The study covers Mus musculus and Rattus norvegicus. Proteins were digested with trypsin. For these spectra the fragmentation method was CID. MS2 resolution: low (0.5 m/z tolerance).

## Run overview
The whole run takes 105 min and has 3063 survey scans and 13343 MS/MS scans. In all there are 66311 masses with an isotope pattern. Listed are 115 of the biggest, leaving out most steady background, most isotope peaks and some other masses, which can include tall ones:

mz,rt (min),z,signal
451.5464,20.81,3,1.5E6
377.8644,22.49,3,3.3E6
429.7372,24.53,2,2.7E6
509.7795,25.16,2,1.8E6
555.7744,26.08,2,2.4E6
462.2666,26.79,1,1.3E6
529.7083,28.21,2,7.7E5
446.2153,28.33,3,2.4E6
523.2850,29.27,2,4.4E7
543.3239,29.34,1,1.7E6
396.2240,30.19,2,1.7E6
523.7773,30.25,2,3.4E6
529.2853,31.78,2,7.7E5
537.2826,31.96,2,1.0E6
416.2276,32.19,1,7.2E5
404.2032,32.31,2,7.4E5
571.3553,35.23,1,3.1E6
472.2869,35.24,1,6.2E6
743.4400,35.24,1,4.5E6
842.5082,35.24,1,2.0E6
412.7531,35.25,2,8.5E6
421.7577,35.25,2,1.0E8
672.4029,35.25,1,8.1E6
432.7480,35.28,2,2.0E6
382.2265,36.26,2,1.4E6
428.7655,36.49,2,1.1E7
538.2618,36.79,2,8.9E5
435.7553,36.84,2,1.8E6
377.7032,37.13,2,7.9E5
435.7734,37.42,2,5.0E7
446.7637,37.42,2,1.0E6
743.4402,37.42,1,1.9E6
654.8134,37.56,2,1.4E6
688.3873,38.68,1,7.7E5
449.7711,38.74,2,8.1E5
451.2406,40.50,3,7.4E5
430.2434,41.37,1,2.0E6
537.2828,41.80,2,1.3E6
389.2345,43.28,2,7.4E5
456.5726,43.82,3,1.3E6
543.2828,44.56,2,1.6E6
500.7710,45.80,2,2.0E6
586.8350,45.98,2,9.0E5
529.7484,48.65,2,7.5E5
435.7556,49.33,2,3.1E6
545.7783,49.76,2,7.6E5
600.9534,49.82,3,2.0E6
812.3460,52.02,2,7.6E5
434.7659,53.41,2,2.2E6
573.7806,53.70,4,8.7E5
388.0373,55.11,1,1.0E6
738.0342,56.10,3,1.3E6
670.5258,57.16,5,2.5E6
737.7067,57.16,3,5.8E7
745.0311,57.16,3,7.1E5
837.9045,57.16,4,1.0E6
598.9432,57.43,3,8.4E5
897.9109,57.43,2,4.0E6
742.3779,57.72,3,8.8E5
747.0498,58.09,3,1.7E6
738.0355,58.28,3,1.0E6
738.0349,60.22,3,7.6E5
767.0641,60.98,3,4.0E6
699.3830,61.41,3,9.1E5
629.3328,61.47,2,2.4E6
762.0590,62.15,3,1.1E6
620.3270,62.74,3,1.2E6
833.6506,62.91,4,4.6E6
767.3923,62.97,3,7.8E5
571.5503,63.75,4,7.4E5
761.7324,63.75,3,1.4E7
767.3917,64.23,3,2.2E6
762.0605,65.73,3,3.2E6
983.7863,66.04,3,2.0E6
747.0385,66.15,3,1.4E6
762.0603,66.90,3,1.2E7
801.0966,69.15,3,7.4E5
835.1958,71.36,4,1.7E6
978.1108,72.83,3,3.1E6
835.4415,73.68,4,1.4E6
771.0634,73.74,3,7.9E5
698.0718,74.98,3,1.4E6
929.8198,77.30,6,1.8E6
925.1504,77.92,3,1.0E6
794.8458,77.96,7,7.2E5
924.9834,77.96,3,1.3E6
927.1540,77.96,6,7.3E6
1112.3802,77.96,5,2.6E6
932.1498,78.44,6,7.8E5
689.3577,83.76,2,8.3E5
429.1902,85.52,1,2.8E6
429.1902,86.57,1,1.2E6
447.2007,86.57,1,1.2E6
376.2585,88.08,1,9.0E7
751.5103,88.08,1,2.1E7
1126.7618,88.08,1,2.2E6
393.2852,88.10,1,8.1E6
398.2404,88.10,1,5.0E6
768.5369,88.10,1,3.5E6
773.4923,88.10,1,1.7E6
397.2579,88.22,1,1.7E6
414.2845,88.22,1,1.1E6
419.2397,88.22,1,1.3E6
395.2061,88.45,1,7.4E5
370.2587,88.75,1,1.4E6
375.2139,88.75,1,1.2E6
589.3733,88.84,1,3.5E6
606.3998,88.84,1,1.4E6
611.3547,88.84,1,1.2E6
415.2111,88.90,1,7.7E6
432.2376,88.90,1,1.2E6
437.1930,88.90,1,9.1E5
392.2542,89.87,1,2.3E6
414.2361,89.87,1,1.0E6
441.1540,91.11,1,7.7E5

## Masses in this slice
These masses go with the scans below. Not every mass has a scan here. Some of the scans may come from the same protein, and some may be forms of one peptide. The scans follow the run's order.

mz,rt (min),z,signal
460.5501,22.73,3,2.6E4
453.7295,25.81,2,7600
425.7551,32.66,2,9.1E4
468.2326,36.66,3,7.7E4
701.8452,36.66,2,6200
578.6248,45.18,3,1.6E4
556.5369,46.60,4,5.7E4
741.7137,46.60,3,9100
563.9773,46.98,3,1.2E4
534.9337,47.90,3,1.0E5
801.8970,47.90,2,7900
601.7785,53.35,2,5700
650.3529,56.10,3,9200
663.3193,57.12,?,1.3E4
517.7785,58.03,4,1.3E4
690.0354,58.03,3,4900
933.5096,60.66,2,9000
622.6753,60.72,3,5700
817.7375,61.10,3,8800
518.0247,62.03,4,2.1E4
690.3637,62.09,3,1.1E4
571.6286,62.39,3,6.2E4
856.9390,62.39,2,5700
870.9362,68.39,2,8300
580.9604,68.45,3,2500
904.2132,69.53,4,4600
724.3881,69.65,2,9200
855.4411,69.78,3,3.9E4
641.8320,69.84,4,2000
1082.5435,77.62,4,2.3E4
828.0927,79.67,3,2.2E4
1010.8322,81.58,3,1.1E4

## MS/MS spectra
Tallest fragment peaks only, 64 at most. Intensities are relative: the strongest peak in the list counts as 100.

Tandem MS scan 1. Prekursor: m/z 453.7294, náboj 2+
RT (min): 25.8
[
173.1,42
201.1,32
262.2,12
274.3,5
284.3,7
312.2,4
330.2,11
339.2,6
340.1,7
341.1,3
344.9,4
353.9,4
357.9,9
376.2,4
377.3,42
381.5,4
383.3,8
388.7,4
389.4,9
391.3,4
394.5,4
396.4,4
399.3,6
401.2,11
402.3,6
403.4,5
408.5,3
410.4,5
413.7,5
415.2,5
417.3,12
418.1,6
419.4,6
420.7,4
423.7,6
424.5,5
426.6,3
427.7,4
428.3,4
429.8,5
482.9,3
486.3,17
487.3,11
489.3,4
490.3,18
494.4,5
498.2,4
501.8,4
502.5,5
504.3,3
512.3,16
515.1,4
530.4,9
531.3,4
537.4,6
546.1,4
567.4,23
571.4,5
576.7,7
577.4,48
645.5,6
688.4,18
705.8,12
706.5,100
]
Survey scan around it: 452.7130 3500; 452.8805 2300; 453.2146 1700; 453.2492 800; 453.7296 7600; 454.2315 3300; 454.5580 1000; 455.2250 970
Shortlist: {"SLESIDSR": 0.99}
From: Large ribosomal subunit protein eL30 (Rpl30l1, M0RD99, Rattus norvegicus)
Assigned peaks:
- a2, 173.1
- b2, 201.1
- y2, 262.2
- b3-H2O, 312.2
- b3, 330.2
- y3, 377.3
- b4-H2O, 399.3
- b4, 417.3
- y4, 490.3
- b5-H2O, 512.3
- b5, 530.4
- b5+i, 531.3
- y5, 577.4
- b6, 645.5
- y6-H2O, 688.4
- y6, 706.5

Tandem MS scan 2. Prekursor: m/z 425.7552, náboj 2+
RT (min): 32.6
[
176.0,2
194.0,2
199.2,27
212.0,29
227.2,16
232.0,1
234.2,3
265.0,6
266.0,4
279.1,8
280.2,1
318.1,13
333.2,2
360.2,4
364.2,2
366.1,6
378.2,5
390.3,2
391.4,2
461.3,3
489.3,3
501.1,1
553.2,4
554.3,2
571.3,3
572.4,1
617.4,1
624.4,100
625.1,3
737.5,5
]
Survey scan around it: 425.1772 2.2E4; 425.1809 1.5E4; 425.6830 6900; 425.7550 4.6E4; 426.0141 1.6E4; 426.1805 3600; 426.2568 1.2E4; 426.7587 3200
Shortlist: {"LIYQVSK": 0.99}
From: Ig-like domain-containing protein (ENSRNOG00000068499, A0A8I6AAM9, Rattus norvegicus)
Assigned peaks:
- a2, 199.2
- b2, 227.2
- y2, 234.2
- y3, 333.2
- b3, 390.3
- y4, 461.3
- b5, 617.4
- y5, 624.4
- y6, 737.5

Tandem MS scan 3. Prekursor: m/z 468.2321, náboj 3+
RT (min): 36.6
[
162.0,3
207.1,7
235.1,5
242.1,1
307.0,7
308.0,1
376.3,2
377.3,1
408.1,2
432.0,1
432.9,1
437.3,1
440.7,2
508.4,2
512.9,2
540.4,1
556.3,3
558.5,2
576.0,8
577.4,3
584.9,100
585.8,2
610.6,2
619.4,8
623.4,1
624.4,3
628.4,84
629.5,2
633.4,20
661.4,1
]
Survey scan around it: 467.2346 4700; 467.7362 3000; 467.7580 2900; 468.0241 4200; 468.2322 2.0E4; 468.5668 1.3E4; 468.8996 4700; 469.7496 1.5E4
Shortlist: {"FSGSGSEKDFTLK": 0.99}
From: Ig-like domain-containing protein (ENSRNOG00000068499, A0A8I6AAM9, Rattus norvegicus)
Assigned peaks:
- a2, 207.1
- b2, 235.1
- y6^2, 376.3
- y7^2, 440.7
- y10^2, 556.3
- y11-H2O^2, 576.0
- y11^2, 584.9
- y12-H2O^2, 619.4
- y12^2, 628.4

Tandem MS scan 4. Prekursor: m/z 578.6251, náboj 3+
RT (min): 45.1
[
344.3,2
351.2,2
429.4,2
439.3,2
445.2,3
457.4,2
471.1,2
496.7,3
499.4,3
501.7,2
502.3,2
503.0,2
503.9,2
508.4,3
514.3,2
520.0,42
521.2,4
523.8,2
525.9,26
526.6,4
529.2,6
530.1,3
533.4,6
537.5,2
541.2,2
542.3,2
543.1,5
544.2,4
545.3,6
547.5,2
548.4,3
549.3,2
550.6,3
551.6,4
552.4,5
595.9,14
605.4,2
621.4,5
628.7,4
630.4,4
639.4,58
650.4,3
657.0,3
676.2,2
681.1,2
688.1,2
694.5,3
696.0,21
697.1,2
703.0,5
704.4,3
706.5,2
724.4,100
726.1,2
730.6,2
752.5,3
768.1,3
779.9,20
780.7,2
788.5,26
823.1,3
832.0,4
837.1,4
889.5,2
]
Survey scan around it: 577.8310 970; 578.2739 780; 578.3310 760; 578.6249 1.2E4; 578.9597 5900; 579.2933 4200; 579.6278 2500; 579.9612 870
Shortlist: {"ASQGISTSIHWYQQK": 0.99}
From: Ig-like domain-containing protein (ENSRNOG00000067079, A0A8I6AB22, Rattus norvegicus)
Assigned peaks:
- b4, 344.3
- b5, 457.4
- y13^3, 525.9
- y9^2, 595.9
- y10^2, 639.4
- y11^2, 696.0
- y12^2, 724.4
- y5, 752.5
- y13-NH3^2 or y13-H2O^2, 779.9
- y13^2, 788.5
- y6, 889.5

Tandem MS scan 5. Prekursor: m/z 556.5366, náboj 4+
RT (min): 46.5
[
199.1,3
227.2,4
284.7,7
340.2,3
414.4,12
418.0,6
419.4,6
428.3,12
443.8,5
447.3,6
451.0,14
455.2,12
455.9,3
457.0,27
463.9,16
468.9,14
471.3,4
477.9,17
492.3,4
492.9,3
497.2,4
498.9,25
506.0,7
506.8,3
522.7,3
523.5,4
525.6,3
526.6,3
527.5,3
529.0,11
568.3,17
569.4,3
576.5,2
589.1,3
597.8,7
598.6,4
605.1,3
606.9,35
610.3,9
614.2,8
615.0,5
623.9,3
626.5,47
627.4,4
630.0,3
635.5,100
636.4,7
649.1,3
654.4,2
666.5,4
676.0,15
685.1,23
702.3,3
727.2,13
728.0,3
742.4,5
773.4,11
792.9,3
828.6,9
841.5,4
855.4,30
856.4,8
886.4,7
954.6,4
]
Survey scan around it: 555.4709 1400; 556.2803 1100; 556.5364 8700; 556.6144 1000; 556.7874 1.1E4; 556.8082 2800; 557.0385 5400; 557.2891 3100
Shortlist: {"ADHLFTGIVGDTSNRAPGAPAR": 0.99}
From: RCG36571 (rCG_36571, A6JSD3, Rattus norvegicus)
Assigned peaks:
- y4, 414.4
- b8^2, 428.3
- y9^2, 455.2
- y14^3, 457.0
- y5, 471.3
- b9^2, 477.9
- y10^2, 498.9
- b15^3, 529.0
- y6, 568.3
- y6+i, 569.4
- y12^2, 606.9
- b12^2, 614.2
- y13-H2O^2, 626.5
- y13^2, 635.5
- y14-H2O^2, 676.0
- y14^2, 685.1
- b7, 742.4
- b15^2, 792.9
- b16^2, 828.6
- b8, 855.4
- b8+i, 856.4
- b9, 954.6

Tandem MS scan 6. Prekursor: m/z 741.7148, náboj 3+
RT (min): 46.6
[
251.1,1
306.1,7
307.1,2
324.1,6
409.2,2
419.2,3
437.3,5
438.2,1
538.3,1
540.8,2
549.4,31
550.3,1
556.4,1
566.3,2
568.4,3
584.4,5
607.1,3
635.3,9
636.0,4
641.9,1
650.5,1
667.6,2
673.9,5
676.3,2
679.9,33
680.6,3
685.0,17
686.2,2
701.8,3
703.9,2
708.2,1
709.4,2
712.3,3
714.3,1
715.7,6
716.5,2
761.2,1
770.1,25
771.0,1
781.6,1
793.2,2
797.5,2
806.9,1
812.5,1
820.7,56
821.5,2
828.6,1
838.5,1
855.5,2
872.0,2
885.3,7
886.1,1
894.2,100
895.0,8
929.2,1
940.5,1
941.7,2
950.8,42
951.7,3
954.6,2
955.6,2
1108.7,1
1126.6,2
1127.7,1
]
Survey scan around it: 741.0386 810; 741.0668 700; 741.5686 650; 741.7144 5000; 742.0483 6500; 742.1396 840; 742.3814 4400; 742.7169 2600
Same neutral mass as scan 5, at another charge and at about the same time. Shared peaks include scan 5's y6, y12^2, y13^2 and y14^2.
Shortlist: {"ADHLFTGIVGDTSNRAPGAPAR": 0.99}
From: RCG36571 (rCG_36571, A6JSD3, Rattus norvegicus)
Assigned peaks:
- b3-H2O, 306.1
- b3, 324.1
- a4, 409.2
- b4, 437.3
- b4+i, 438.2
- y11^2, 549.4
- b5-H2O, 566.3
- y6, 568.4
- b5, 584.4
- y12^2, 607.1
- y13^2, 635.3
- y20^3, 679.9
- y14^2, 685.0
- y16^2, 770.1
- y17^2, 820.7
- y18^2, 894.2
- y19^2, 950.8
- b11, 1126.6
- b11+i, 1127.7

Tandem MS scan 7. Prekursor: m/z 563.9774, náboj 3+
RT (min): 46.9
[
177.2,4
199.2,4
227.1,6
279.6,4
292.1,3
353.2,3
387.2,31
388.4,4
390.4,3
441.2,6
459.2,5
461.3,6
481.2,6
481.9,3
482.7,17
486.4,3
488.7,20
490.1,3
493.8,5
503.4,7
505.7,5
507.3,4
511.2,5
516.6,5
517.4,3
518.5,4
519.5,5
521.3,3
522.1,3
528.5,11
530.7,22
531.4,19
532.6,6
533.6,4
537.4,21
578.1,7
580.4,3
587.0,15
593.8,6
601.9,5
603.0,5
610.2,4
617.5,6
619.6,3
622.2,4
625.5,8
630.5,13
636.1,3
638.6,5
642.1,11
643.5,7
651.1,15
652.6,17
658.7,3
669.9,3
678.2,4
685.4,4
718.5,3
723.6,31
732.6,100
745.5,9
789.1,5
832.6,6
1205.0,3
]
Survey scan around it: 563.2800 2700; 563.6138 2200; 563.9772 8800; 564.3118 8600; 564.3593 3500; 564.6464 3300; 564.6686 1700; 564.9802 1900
Against scan 2, the neutral mass is about 839.41 Da heavier. Recurring here: that scan's b2, b3 and b5.
Shortlist: {"LIYQVSKLDSGVPDR": 0.99}
From: Ig-like domain-containing protein (ENSRNOG00000068499, A0A8I6AAM9, Rattus norvegicus)
Assigned peaks:
- a2, 199.2
- b2, 227.1
- y3, 387.2
- y3+i, 388.4
- b3, 390.4
- y13-H2O^3, 482.7
- y4, 486.4
- y13^3, 488.7
- y9^2, 493.8
- b4, 518.5
- y10-H2O^2, 528.5
- b9^2, 530.7
- y10^2, 537.4
- y11^2, 587.0
- b11^2, 603.0
- b5, 617.5
- y6, 630.5
- y12-H2O^2, 642.1
- y12^2, 651.1
- b12^2, 652.6
- y13-H2O^2, 723.6
- y13^2, 732.6
- y7, 745.5
- y14^2, 789.1
- b7, 832.6

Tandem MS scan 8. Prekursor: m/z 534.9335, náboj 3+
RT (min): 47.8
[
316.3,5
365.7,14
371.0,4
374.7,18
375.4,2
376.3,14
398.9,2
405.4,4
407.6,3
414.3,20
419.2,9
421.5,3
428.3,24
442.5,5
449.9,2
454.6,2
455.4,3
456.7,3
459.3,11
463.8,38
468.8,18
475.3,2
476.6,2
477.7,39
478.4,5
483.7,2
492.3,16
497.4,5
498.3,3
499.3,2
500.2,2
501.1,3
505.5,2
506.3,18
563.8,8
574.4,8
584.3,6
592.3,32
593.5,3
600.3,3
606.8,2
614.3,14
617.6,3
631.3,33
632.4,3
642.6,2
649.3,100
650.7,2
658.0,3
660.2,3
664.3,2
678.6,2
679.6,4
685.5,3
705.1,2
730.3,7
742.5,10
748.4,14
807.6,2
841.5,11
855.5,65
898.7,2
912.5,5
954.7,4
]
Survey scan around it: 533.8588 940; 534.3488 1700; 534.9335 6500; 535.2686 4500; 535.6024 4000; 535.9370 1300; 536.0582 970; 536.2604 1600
Against scan 5, the neutral mass is about 620.34 Da lighter. Recurring here: that scan's b7, b8, b8^2, b9, b9^2 and b12^2. Shifted by that mass, divided by the ion's charge: that scan's y14^2 to 374.7 (y7^2 here).
Shortlist: {"ADHLFTGIVGDTSNR": 0.99}
From: RCG36571 (rCG_36571, A6JSD3, Rattus norvegicus)
Assigned peaks:
- y7-H2O^2, 365.7
- y7^2, 374.7
- y3, 376.3
- b4-H2O, 419.2
- b8^2, 428.3
- y4-H2O, 459.3
- b9-H2O^2, 468.8
- b9^2, 477.7
- b10^2, 506.3
- b11^2, 563.8
- y5-H2O, 574.4
- b5, 584.3
- y5, 592.3
- b12^2, 614.3
- y6-H2O or y12-H2O^2, 631.3
- y6, 649.3
- b13^2, 658.0
- b6, 685.5
- b7, 742.5
- y7, 748.4
- b8, 855.5
- b9, 954.7

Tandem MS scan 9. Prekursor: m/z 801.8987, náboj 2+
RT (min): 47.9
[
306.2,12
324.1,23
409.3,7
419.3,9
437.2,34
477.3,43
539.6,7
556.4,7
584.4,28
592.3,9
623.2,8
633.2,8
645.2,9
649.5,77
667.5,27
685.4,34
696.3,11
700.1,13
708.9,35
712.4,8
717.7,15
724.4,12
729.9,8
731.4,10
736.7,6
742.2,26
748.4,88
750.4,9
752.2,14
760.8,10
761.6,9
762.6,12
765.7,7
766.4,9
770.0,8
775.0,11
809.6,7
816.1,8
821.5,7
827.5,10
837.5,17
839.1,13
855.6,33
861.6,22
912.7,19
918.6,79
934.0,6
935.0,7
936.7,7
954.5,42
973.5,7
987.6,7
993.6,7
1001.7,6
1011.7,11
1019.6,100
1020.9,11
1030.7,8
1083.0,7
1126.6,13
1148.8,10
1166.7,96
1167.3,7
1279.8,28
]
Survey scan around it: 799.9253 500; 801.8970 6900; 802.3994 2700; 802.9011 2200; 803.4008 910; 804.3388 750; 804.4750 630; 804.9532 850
Same neutral mass as scan 8, in a different charge state and at about the same time. Shared peaks include scan 8's b5, b6, b8, b9, y5, y6 and y7.
Shortlist: {"ADHLFTGIVGDTSNR": 0.99}
From: RCG36571 (rCG_36571, A6JSD3, Rattus norvegicus)
Assigned peaks:
- b3-H2O, 306.2
- b3, 324.1
- a4, 409.3
- b4-H2O, 419.3
- b4, 437.2
- y4, 477.3
- a5, 556.4
- b5, 584.4
- y5, 592.3
- y6, 649.5
- b6-H2O, 667.5
- b6, 685.4
- y13^2, 708.9
- b7-H2O, 724.4
- y7-NH3, 731.4
- y7, 748.4
- y14^2, 766.4
- a8, 827.5
- b8-H2O, 837.5
- b8, 855.6
- y8, 861.6
- y9, 918.6
- b9-H2O, 936.7
- b9, 954.5
- b10-H2O, 993.6
- y10-H2O, 1001.7
- b10, 1011.7
- y10, 1019.6
- b11, 1126.6
- y11, 1166.7
- y12, 1279.8

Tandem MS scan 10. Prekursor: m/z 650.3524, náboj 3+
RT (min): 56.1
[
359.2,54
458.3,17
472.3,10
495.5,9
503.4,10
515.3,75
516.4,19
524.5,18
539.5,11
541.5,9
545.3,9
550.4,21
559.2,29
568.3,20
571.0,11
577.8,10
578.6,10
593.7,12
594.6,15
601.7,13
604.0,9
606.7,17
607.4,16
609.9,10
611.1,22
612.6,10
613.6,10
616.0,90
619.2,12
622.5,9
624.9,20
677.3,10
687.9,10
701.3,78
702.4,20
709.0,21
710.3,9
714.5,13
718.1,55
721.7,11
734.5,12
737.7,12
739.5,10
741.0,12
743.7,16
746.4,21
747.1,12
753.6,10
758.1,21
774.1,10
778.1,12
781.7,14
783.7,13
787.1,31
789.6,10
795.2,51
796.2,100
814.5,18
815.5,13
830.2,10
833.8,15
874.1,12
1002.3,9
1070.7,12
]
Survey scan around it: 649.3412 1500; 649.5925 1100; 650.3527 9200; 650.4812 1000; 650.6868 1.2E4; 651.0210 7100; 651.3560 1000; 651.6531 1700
Shortlist: {"SPQLLIHSATSLADGVPSR": 0.99}
From: Ig-like domain-containing protein (A0ABK0L8Q9, Rattus norvegicus)
Assigned peaks:
- y3, 359.2
- y4, 458.3
- y5, 515.3
- y5+i, 516.4
- b11^2, 568.3
- b12-H2O^2, 616.0
- b12^2, 624.9
- y7, 701.3
- y7+i, 702.4
- b14^2, 718.1
- b15^2, 746.4
- b16-H2O^2, 787.1
- b16^2, 796.2
- y8, 814.5

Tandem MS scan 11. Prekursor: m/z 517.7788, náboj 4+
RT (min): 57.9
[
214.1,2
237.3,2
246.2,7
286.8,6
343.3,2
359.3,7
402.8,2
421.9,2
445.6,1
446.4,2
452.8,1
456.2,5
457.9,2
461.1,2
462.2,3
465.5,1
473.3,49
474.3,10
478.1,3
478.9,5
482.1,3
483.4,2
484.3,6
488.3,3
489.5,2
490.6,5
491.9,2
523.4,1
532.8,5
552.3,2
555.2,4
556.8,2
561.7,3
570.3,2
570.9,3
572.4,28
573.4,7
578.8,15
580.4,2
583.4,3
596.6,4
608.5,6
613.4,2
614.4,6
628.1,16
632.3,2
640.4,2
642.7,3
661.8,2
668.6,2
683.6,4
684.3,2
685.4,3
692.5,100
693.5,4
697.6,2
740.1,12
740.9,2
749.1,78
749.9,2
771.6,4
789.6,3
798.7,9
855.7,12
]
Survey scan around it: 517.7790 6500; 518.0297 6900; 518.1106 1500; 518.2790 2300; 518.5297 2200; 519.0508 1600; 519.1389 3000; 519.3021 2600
Shortlist: {"NIKHNGNITFDEIVNIAR": 0.99}
From: Large ribosomal subunit protein uL11 (Rpl12, P23358, Rattus norvegicus)
Assigned peaks:
- y2, 246.2
- y3, 359.3
- y4, 473.3
- y4+i, 474.3
- y5, 572.4
- y5+i, 573.4
- b11^2, 628.1
- y6, 685.4
- b12^2, 692.5
- b13-H2O^2, 740.1
- b13^2, 749.1
- b14^2, 798.7
- b15^2, 855.7

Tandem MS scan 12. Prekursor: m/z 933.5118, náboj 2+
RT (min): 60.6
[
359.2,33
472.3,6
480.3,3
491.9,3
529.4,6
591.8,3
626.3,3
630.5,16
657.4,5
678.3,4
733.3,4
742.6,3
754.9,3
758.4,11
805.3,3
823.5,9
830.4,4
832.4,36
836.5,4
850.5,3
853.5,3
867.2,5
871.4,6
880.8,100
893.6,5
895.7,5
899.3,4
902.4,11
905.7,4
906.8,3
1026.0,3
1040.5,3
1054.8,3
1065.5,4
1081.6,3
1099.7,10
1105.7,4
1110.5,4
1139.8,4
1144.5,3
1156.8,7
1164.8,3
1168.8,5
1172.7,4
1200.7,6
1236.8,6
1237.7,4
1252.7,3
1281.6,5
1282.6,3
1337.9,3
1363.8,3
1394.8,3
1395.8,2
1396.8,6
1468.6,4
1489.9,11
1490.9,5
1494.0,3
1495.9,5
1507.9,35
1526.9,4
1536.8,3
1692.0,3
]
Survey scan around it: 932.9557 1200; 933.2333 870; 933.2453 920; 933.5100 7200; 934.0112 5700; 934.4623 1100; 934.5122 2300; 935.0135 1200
Shortlist: {"LLIYYTNNLQTGIPSR": 0.99}
From: Ig-like domain-containing protein (A0ABK0L674, Rattus norvegicus)
Assigned peaks:
- y3, 359.2
- y4, 472.3
- y5, 529.4
- y6, 630.5
- y7, 758.4
- y8, 871.4
- y10-H2O, 1081.6
- y10, 1099.7
- y11, 1200.7
- b10, 1236.8
- b10+i, 1237.7
- b11, 1337.9
- y12, 1363.8
- b12, 1394.8
- b12+i, 1395.8
- b13-H2O, 1489.9
- b13, 1507.9
- y13, 1526.9
- b15, 1692.0

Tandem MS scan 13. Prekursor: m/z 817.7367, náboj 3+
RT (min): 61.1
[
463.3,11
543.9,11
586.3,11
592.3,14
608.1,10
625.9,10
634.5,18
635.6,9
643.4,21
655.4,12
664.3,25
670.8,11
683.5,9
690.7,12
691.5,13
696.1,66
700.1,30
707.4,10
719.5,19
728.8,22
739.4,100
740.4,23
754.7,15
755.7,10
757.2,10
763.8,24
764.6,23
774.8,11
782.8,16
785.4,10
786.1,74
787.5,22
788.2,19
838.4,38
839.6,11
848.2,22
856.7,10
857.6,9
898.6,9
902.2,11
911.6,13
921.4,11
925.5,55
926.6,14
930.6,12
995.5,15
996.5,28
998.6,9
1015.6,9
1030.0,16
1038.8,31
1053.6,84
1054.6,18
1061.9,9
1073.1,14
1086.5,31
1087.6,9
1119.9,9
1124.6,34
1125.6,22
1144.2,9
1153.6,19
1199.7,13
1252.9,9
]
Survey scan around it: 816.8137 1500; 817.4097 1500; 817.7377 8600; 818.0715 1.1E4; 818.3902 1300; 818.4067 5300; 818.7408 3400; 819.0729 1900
Shortlist: {"LSELDDRADALQAGASVFESSAAK": 0.99}
From: Vesicle-associated membrane protein 1 (Vamp1, Q63666, Rattus norvegicus)
Assigned peaks:
- y5, 463.3
- b10^2, 543.9
- y6, 592.3
- b12-H2O^2 or b6-H2O, 655.4
- b12^2, 664.3
- y14^2, 683.5
- b13^2, 700.1
- y7, 739.4
- y7+i, 740.4
- y8, 838.4
- y8+i, 839.6
- y9, 925.5
- y9+i, 926.6
- b18^2, 930.6
- y10, 996.5
- b9, 1015.6
- b20^2, 1038.8
- y11, 1053.6
- y11+i, 1054.6
- y21^2, 1061.9
- b10, 1086.5
- b10+i, 1087.6
- y12, 1124.6
- y12+i, 1125.6
- b23-H2O^2, 1144.2
- b11, 1199.7

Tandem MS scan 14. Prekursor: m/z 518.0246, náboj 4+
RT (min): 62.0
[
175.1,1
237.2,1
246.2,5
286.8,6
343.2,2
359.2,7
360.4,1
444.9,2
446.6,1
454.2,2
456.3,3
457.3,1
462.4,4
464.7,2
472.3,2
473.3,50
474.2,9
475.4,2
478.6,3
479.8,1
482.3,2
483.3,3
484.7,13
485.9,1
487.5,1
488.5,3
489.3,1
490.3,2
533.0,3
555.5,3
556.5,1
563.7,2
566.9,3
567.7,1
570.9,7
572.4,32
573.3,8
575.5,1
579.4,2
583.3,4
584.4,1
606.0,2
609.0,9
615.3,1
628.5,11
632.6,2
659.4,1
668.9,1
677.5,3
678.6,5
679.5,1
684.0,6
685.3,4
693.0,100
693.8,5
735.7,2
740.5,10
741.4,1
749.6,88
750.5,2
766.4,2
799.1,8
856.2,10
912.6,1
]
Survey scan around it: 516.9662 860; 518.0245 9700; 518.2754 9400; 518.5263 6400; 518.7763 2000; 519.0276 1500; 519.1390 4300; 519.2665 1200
Compared with scan 11, this peptide measures about 0.98 Da heavier. Recurring here: that scan's b11^2, b14^2, b15^2, y2, y3, y4, y5 and y6.
Shortlist: {"NIKHN[Deamidated]GNITFDEIVNIAR": 0.70, "N[Deamidated]IKHNGNITFDEIVNIAR": 0.15, "NIKHNGN[Deamidated]ITFDEIVNIAR": 0.10}
The fragments leave the site open.
From: Large ribosomal subunit protein uL11 (Rpl12, P23358, Rattus norvegicus)
Assigned peaks, assuming the first:
- y2, 246.2
- y5^2, 286.8
- y6^2, 343.2
- y3, 359.2
- y3+i, 360.4
- y4, 473.3
- y4+i, 474.2
- y5, 572.4
- y5+i, 573.3
- b16^3 or y16-H2O^3, 609.0
- b11^2, 628.5
- y6, 685.3
- b12^2, 693.0
- b13-H2O^2, 740.5
- b13^2, 749.6
- b14^2, 799.1
- b15^2, 856.2

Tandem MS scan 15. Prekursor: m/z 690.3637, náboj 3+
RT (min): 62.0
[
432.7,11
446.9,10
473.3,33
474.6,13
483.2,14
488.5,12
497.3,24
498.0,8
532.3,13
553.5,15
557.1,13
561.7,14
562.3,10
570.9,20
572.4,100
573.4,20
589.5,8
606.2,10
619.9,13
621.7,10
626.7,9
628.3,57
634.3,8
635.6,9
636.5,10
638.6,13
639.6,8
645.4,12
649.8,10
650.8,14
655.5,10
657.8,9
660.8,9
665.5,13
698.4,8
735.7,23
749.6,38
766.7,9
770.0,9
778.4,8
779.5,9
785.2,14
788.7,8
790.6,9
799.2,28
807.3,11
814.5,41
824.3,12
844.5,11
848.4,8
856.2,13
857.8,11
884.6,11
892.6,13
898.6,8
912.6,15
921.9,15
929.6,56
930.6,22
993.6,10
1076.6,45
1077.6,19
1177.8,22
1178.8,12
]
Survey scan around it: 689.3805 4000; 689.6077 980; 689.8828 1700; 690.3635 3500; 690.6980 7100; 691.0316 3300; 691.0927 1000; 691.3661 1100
Shortlist: {"NIK[Formyl]HSGNITFDEIVNIAR": 0.50, "NIKHS[Formyl]GNITFDEIVNIAR": 0.25, "[Formyl]-NIKHSGNITFDEIVNIAR": 0.10}
The fragments leave the site open.
From: Large ribosomal subunit protein uL11 (Rpl12, P35979, Mus musculus)
Assigned peaks, assuming the first:
- b8^2, 446.9
- y4, 473.3
- b9^2, 497.3
- b10^2, 570.9
- y5, 572.4
- y5+i, 573.4
- y10^2, 589.5
- b11^2, 628.3
- b6, 665.5
- b13^2, 749.6
- b7, 779.5
- b14^2, 799.2
- y7, 814.5
- b15^2, 856.2
- b8, 892.6
- y8, 929.6
- y8+i, 930.6
- b9, 993.6
- y9, 1076.6
- y9+i, 1077.6

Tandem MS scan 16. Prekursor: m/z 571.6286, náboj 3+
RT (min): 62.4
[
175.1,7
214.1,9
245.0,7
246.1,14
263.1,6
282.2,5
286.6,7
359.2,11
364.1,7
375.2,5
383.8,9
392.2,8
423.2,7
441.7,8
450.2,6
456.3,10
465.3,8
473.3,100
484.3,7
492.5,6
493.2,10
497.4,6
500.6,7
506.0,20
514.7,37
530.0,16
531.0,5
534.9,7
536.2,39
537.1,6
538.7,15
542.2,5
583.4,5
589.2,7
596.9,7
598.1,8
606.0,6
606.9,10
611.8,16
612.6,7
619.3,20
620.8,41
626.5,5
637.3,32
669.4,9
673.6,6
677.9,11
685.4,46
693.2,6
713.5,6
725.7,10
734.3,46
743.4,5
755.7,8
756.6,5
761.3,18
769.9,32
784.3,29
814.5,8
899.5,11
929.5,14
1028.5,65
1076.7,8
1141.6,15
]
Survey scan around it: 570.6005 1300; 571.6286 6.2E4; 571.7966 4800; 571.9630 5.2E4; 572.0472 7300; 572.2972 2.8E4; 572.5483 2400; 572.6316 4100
Compared with scan 11, the neutral mass is about 355.22 Da lighter. Recurring here: scan 11's y2, y3, y4 and y6. Shifted by that mass, divided by the ion's charge: that scan's b11^2 to 450.2 (b8^2 here), b12^2 to 514.7 (b9^2 here), b14^2 to 620.8 (b11^2 here), b15^2 to 677.9 (b12^2 here).
Shortlist: {"HNGNITFDEIVNIAR": 0.99}
From: Large ribosomal subunit protein uL11 (Rpl12, P23358, Rattus norvegicus)
Assigned peaks:
- y1, 175.1
- y2, 246.1
- y3, 359.2
- b7-H2O^2, 383.8
- b4, 423.2
- b8-NH3^2 or b8-H2O^2, 441.7
- b8^2, 450.2
- y8-H2O^2 or y4-NH3, 456.3
- y8^2, 465.3
- y4, 473.3
- b9^2, 514.7
- y9-H2O^2, 530.0
- b5, 536.2
- b5+i, 537.1
- y9^2, 538.7
- b11-H2O^2, 611.8
- b6-H2O, 619.3
- b11^2, 620.8
- b6, 637.3
- b12^2, 677.9
- y6, 685.4
- b13^2, 734.3
- b14^2, 769.9
- b7, 784.3
- y7, 814.5
- b8, 899.5
- y8, 929.5
- b9, 1028.5
- y9, 1076.7
- b10, 1141.6

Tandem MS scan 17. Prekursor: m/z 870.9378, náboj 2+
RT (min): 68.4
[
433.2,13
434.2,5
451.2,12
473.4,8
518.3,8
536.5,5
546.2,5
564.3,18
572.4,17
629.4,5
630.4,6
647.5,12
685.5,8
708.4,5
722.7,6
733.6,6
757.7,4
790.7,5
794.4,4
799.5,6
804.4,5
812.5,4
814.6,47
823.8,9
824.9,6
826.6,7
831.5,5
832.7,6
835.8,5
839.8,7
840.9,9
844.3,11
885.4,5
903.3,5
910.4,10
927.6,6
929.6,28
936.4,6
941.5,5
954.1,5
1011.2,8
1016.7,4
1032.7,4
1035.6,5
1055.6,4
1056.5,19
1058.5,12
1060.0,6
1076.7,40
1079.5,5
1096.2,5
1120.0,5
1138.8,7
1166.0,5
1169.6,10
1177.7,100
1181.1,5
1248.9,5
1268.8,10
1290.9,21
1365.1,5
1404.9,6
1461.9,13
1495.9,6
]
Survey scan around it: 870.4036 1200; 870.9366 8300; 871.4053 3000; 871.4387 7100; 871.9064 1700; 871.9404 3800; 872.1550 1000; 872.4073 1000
Compared with scan 16, the neutral mass is about 28.00 Da heavier. The peaks in common include that scan's y4, y6, y7, y8 and y9. Shifted by that mass: that scan's b4 to 451.2, b5 to 564.3, b7 to 812.5, b8 to 927.6, b9 to 1056.5.
Shortlist: {"[Formyl]-HNGNITFDEIVNIAR": 0.85}
From: Large ribosomal subunit protein uL11 (Rpl12, P23358, Rattus norvegicus)
Assigned peaks:
- b4-H2O, 433.2
- b4, 451.2
- y4, 473.4
- a5, 536.5
- b5-H2O, 546.2
- b5, 564.3
- y5, 572.4
- b6-H2O, 647.5
- y6, 685.5
- b7-H2O, 794.4
- b7, 812.5
- y7, 814.6
- b8-NH3, 910.4
- b8, 927.6
- y8, 929.6
- b9, 1056.5
- y9, 1076.7
- b10, 1169.6
- y10, 1177.7
- b11, 1268.8
- y11, 1290.9
- y12, 1404.9
- y13, 1461.9
- b13, 1495.9

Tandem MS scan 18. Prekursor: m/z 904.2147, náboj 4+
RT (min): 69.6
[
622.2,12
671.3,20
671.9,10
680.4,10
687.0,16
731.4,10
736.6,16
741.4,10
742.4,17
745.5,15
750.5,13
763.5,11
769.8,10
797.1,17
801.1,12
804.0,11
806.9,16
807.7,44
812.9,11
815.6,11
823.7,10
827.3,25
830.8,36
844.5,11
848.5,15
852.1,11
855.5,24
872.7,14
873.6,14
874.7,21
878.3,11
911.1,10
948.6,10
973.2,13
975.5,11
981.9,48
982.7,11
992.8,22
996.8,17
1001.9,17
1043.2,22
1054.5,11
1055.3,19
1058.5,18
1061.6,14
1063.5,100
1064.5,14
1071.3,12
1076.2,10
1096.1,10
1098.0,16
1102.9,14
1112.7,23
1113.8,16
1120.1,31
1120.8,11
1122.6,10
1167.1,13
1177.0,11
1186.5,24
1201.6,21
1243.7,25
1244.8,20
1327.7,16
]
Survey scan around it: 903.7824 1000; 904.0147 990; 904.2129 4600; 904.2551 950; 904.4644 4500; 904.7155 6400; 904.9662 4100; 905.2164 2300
Shortlist: {"SSQSLVHSDGNTYLYWYLQKPGQSPQLLIYK": 0.90}
From: Ig-like domain-containing protein (A0ABK0LEE0, Rattus norvegicus)
Assigned peaks:
- b14^2, 745.5
- b15^2, 827.3
- y7, 874.7
- y16^2, 981.9
- b17^2, 1001.9
- y17^2, 1063.5
- b11, 1112.7
- b11+i, 1113.8
- y18^2, 1120.1
- b20^2, 1186.5
- y19^2, 1201.6

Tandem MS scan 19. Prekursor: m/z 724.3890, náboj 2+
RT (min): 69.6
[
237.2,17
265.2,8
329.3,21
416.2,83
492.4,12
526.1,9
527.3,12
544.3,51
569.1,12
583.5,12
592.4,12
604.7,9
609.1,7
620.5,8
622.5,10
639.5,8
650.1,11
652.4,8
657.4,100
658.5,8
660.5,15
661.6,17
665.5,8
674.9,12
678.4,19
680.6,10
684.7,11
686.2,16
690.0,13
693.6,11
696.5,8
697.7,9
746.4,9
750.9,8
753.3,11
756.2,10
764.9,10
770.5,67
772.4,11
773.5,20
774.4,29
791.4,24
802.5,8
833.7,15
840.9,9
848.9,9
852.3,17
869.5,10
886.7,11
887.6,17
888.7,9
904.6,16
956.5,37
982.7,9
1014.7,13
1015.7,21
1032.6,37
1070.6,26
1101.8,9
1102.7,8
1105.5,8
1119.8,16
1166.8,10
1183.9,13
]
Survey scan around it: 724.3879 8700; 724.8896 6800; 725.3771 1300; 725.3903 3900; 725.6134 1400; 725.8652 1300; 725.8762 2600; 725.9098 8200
Shortlist: {"TYLNWLLQSPGR": 0.99}
From: Ig-like domain-containing protein (ENSRNOG00000068499, A0A8I6AAM9, Rattus norvegicus)
Assigned peaks:
- a2, 237.2
- b2, 265.2
- y3, 329.3
- y4, 416.2
- b4, 492.4
- y5-NH3, 527.3
- y5, 544.3
- y10^2, 592.4
- y6, 657.4
- y6+i, 658.5
- b5, 678.4
- y7, 770.5
- b6-H2O, 773.5
- b6-NH3, 774.4
- b6, 791.4
- b7-NH3, 887.6
- b7-NH3+i, 888.7
- b7, 904.6
- y8, 956.5
- b8-H2O, 1014.7
- b8, 1032.6
- y9, 1070.6
- b9, 1119.8
- y10, 1183.9

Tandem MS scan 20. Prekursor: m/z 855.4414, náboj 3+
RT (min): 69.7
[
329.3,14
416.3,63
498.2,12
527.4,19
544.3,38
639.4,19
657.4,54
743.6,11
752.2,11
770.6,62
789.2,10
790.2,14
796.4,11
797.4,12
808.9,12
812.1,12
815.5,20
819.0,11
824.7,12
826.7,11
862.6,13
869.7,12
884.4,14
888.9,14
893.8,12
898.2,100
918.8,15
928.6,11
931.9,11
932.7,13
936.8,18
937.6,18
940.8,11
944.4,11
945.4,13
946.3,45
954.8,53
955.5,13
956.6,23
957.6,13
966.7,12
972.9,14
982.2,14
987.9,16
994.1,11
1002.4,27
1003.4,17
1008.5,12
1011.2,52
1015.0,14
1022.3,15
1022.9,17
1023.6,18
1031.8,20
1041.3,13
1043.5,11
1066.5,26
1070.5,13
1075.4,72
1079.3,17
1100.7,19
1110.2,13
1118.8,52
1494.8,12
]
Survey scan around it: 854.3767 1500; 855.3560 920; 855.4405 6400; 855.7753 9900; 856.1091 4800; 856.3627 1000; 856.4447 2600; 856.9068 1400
Compared with scan 19, this peptide measures about 1116.54 Da heavier. Shared peaks include scan 19's y3, y4, y5, y6, y7, y8 and y9.
Shortlist: {"SSQSLVASDKNTYLNWLLQSPGR": 0.99}
From: Ig-like domain-containing protein (ENSRNOG00000068499, A0A8I6AAM9, Rattus norvegicus)
Assigned peaks:
- y3, 329.3
- y4, 416.3
- y5, 544.3
- y6-H2O, 639.4
- y6, 657.4
- y7, 770.6
- y22^3, 826.7
- b16^2, 898.2
- y16-H2O^2, 937.6
- y16^2 or b17-NH3^2, 946.3
- b17^2, 954.8
- y8, 956.6
- y8+i, 957.6
- y17^2, 982.2
- b18^2, 1011.2
- y18^2, 1031.8
- y9, 1070.5
- b19^2, 1075.4
- y19-H2O^2, 1079.3
- b20^2, 1118.8
- b14, 1494.8

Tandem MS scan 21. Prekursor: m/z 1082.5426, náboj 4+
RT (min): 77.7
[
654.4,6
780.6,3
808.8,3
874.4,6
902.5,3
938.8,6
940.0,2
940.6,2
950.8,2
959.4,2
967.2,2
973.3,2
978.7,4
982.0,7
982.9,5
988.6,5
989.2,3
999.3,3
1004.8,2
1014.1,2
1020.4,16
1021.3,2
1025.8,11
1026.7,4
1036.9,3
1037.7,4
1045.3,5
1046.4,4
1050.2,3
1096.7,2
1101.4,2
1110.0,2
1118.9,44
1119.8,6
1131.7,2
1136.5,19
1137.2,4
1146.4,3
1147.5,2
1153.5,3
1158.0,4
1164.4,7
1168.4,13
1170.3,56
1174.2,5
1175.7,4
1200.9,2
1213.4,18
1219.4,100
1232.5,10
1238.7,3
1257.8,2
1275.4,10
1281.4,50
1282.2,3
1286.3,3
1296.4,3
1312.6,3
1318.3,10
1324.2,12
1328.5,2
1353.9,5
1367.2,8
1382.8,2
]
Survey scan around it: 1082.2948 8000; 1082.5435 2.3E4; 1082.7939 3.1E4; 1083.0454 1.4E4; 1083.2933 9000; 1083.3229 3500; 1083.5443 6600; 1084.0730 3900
Shortlist: {"EVEQWFTTQTEELNKQVVSSSEQLQSYQAEIIELRR as its M+1 isotope": 0.45, "EVEQWFTTQTEELN[Deamidated]KQVVSSSEQLQSYQAEIIELRR": 0.10, "EVEQWFTTQTEELNKQVVSSSEQ[Deamidated]LQSYQAEIIELRR": 0.10, "EVEQWFTTQTEELNKQVVSSSEQLQ[Deamidated]SYQAEIIELRR": 0.05}
Assigned peaks, assuming the first:
- y26-H2O^3, 1020.4
- y17^2, 1025.8
- y19^2, 1118.9
- y29^3, 1136.5
- y20^2, 1168.4
- y30^3, 1170.3
- y31-H2O^3 or y31-NH3^3, 1213.4
- y31^3, 1219.4
- y21^2 or b10-H2O, 1232.5
- y32^3 or b22-H2O^2, 1281.4
- y22^2, 1296.4
- y33^3, 1324.2
- y34^3, 1367.2

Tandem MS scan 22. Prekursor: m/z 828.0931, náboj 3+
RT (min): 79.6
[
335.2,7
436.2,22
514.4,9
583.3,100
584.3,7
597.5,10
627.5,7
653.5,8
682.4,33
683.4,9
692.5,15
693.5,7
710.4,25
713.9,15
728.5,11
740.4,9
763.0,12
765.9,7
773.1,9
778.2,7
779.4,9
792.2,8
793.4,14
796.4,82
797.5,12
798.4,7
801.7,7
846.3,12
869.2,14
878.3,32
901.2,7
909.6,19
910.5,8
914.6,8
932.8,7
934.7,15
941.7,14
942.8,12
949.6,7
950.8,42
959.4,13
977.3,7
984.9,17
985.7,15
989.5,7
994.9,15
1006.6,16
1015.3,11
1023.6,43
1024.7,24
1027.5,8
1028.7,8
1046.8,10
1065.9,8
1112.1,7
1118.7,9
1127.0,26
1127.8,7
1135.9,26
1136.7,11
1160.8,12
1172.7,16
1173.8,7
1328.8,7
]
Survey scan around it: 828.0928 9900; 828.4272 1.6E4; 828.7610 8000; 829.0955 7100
Shortlist: {"VISTLTITESDWLNLNVFTC[Carbamidomethyl]R": 0.99}
From: Igh-6 protein (Igh-6, Q4QQW0, Rattus norvegicus)
Assigned peaks:
- y2, 335.2
- y3, 436.2
- b5, 514.4
- y4, 583.3
- y4+i, 584.3
- b6-H2O, 597.5
- y5, 682.4
- y5+i, 683.4
- y11-H2O^2 or b7-H2O, 710.4
- b7, 728.5
- y12^2, 763.0
- y6-NH3, 779.4
- y6, 796.4
- y6+i, 797.5
- y14^2, 878.3
- b16^2, 901.2
- y7, 909.6
- y7+i, 910.5
- y15^2, 934.7
- b17-H2O^2, 941.7
- b17^2, 950.8
- y16^2, 984.9
- y8-NH3, 1006.6
- y8, 1023.6
- y8+i, 1024.7
- y9-H2O, 1118.7
- y19^2, 1135.9
- b11, 1160.8
- b12-H2O, 1328.8

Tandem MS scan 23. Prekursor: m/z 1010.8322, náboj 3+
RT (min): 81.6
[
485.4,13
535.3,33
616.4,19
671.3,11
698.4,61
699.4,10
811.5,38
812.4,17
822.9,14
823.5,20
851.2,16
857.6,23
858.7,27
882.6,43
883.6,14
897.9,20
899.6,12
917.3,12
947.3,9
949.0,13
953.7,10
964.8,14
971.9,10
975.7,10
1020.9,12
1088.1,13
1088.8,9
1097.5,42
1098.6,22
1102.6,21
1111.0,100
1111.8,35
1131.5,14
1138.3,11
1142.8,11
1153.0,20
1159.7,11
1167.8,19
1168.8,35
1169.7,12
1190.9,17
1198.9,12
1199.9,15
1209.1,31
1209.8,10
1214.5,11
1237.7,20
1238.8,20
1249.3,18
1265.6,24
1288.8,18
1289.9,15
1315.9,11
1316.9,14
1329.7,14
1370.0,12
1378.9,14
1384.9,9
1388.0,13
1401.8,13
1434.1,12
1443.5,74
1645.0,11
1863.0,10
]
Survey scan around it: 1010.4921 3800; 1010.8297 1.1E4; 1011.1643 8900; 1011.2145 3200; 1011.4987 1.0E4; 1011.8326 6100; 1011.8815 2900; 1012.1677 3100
Shortlist: {"AGLTVNDIDIFEINEAFASQALYC[Carbamidomethyl]VEK": 0.99}
From: 3-ketoacyl-CoA thiolase A, peroxisomal (Acaa1a, P21775, Rattus norvegicus) (or a close relative)
Assigned peaks:
- y4, 535.3
- b7, 671.3
- y5, 698.4
- y5+i, 699.4
- y6, 811.5
- y6+i, 812.4
- b15^2, 822.9
- b16^2, 858.7
- y7, 882.6
- y7+i, 883.6
- b9, 899.6
- y9, 1097.5
- y9+i, 1098.6
- b21^2, 1111.0
- b11, 1159.7
- y10, 1168.8
- y10+i, 1169.7
- b12, 1288.8
- b12+i, 1289.9
- b13, 1401.8
- b17, 1863.0

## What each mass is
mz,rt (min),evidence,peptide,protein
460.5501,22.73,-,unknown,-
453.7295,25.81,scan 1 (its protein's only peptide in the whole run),SLESIDSR,Rpl30l1 (rests on one peptide)
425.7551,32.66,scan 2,LIYQVSK,Ig-like domain-containing protein (A0A8I6AAM9)
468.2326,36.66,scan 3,FSGSGSEKDFTLK,Ig-like domain-containing protein (A0A8I6AAM9)
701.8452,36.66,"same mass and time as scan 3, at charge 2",FSGSGSEKDFTLK,Ig-like domain-containing protein (A0A8I6AAM9)
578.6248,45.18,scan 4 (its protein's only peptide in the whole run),ASQGISTSIHWYQQK,Ig-like domain-containing protein (A0A8I6AB22) (rests on one peptide)
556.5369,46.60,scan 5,ADHLFTGIVGDTSNRAPGAPAR,RCG36571 (A6JSD3)
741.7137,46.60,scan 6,ADHLFTGIVGDTSNRAPGAPAR,RCG36571 (A6JSD3)
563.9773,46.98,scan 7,LIYQVSKLDSGVPDR,Ig-like domain-containing protein (A0A8I6AAM9)
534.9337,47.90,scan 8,ADHLFTGIVGDTSNR,RCG36571 (A6JSD3)
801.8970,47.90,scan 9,ADHLFTGIVGDTSNR,RCG36571 (A6JSD3)
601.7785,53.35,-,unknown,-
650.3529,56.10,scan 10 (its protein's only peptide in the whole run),SPQLLIHSATSLADGVPSR,Ig-like domain-containing protein (A0ABK0L8Q9) (rests on one peptide)
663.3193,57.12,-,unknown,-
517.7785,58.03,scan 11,NIKHNGNITFDEIVNIAR,Rpl12
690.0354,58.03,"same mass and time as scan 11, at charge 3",NIKHNGNITFDEIVNIAR,Rpl12
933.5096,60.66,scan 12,LLIYYTNNLQTGIPSR,Ig-like domain-containing protein (A0ABK0L674)
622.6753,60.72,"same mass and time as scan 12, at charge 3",LLIYYTNNLQTGIPSR,Ig-like domain-containing protein (A0ABK0L674)
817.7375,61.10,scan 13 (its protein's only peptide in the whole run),LSELDDRADALQAGASVFESSAAK,Vamp1 (rests on one peptide)
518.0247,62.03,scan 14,NIKHN[Deamidated]GNITFDEIVNIAR (site uncertain),Rpl12
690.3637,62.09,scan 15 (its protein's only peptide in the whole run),NIK[Formyl]HSGNITFDEIVNIAR (site uncertain),Rpl12 (rests on one peptide)
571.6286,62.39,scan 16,HNGNITFDEIVNIAR,Rpl12
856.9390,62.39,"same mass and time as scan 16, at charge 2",HNGNITFDEIVNIAR,Rpl12
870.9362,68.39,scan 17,[Formyl]-HNGNITFDEIVNIAR,Rpl12
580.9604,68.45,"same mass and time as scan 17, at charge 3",[Formyl]-HNGNITFDEIVNIAR,Rpl12
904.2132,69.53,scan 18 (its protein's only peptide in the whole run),SSQSLVHSDGNTYLYWYLQKPGQSPQLLIYK,Ig-like domain-containing protein (A0ABK0LEE0) (rests on one peptide)
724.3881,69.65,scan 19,TYLNWLLQSPGR,Ig-like domain-containing protein (A0A8I6AAM9)
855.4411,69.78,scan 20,SSQSLVASDKNTYLNWLLQSPGR,Ig-like domain-containing protein (A0A8I6AAM9)
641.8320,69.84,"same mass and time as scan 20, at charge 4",SSQSLVASDKNTYLNWLLQSPGR,Ig-like domain-containing protein (A0A8I6AAM9)
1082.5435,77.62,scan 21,EVEQWFTTQTEELNKQVVSSSEQLQSYQAEIIELRR as its M+1 isotope (only a guess),-
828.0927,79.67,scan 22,VISTLTITESDWLNLNVFTC[Carbamidomethyl]R,Igh-6
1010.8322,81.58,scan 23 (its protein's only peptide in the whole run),AGLTVNDIDIFEINEAFASQALYC[Carbamidomethyl]VEK,Acaa1a (or a close relative) (rests on one peptide)

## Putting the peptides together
- Scans 2, 3, 7, 19 and 20: 5 peptides of Ig-like domain-containing protein (ENSRNOG00000068499, A0A8I6AAM9, Rattus norvegicus). These scans cover residues 45-67 and 72-99 of its 166 residues.
- Scans 5, 6, 8 and 9: 2 peptides of RCG36571 (rCG_36571, A6JSD3, Rattus norvegicus). These scans cover residues 61-82 of its 120 residues.
- Scans 11, 14, 16 and 17: 2 peptides of Large ribosomal subunit protein uL11 (Rpl12, P23358, Rattus norvegicus). These scans cover residues 97-114 of its 165 residues.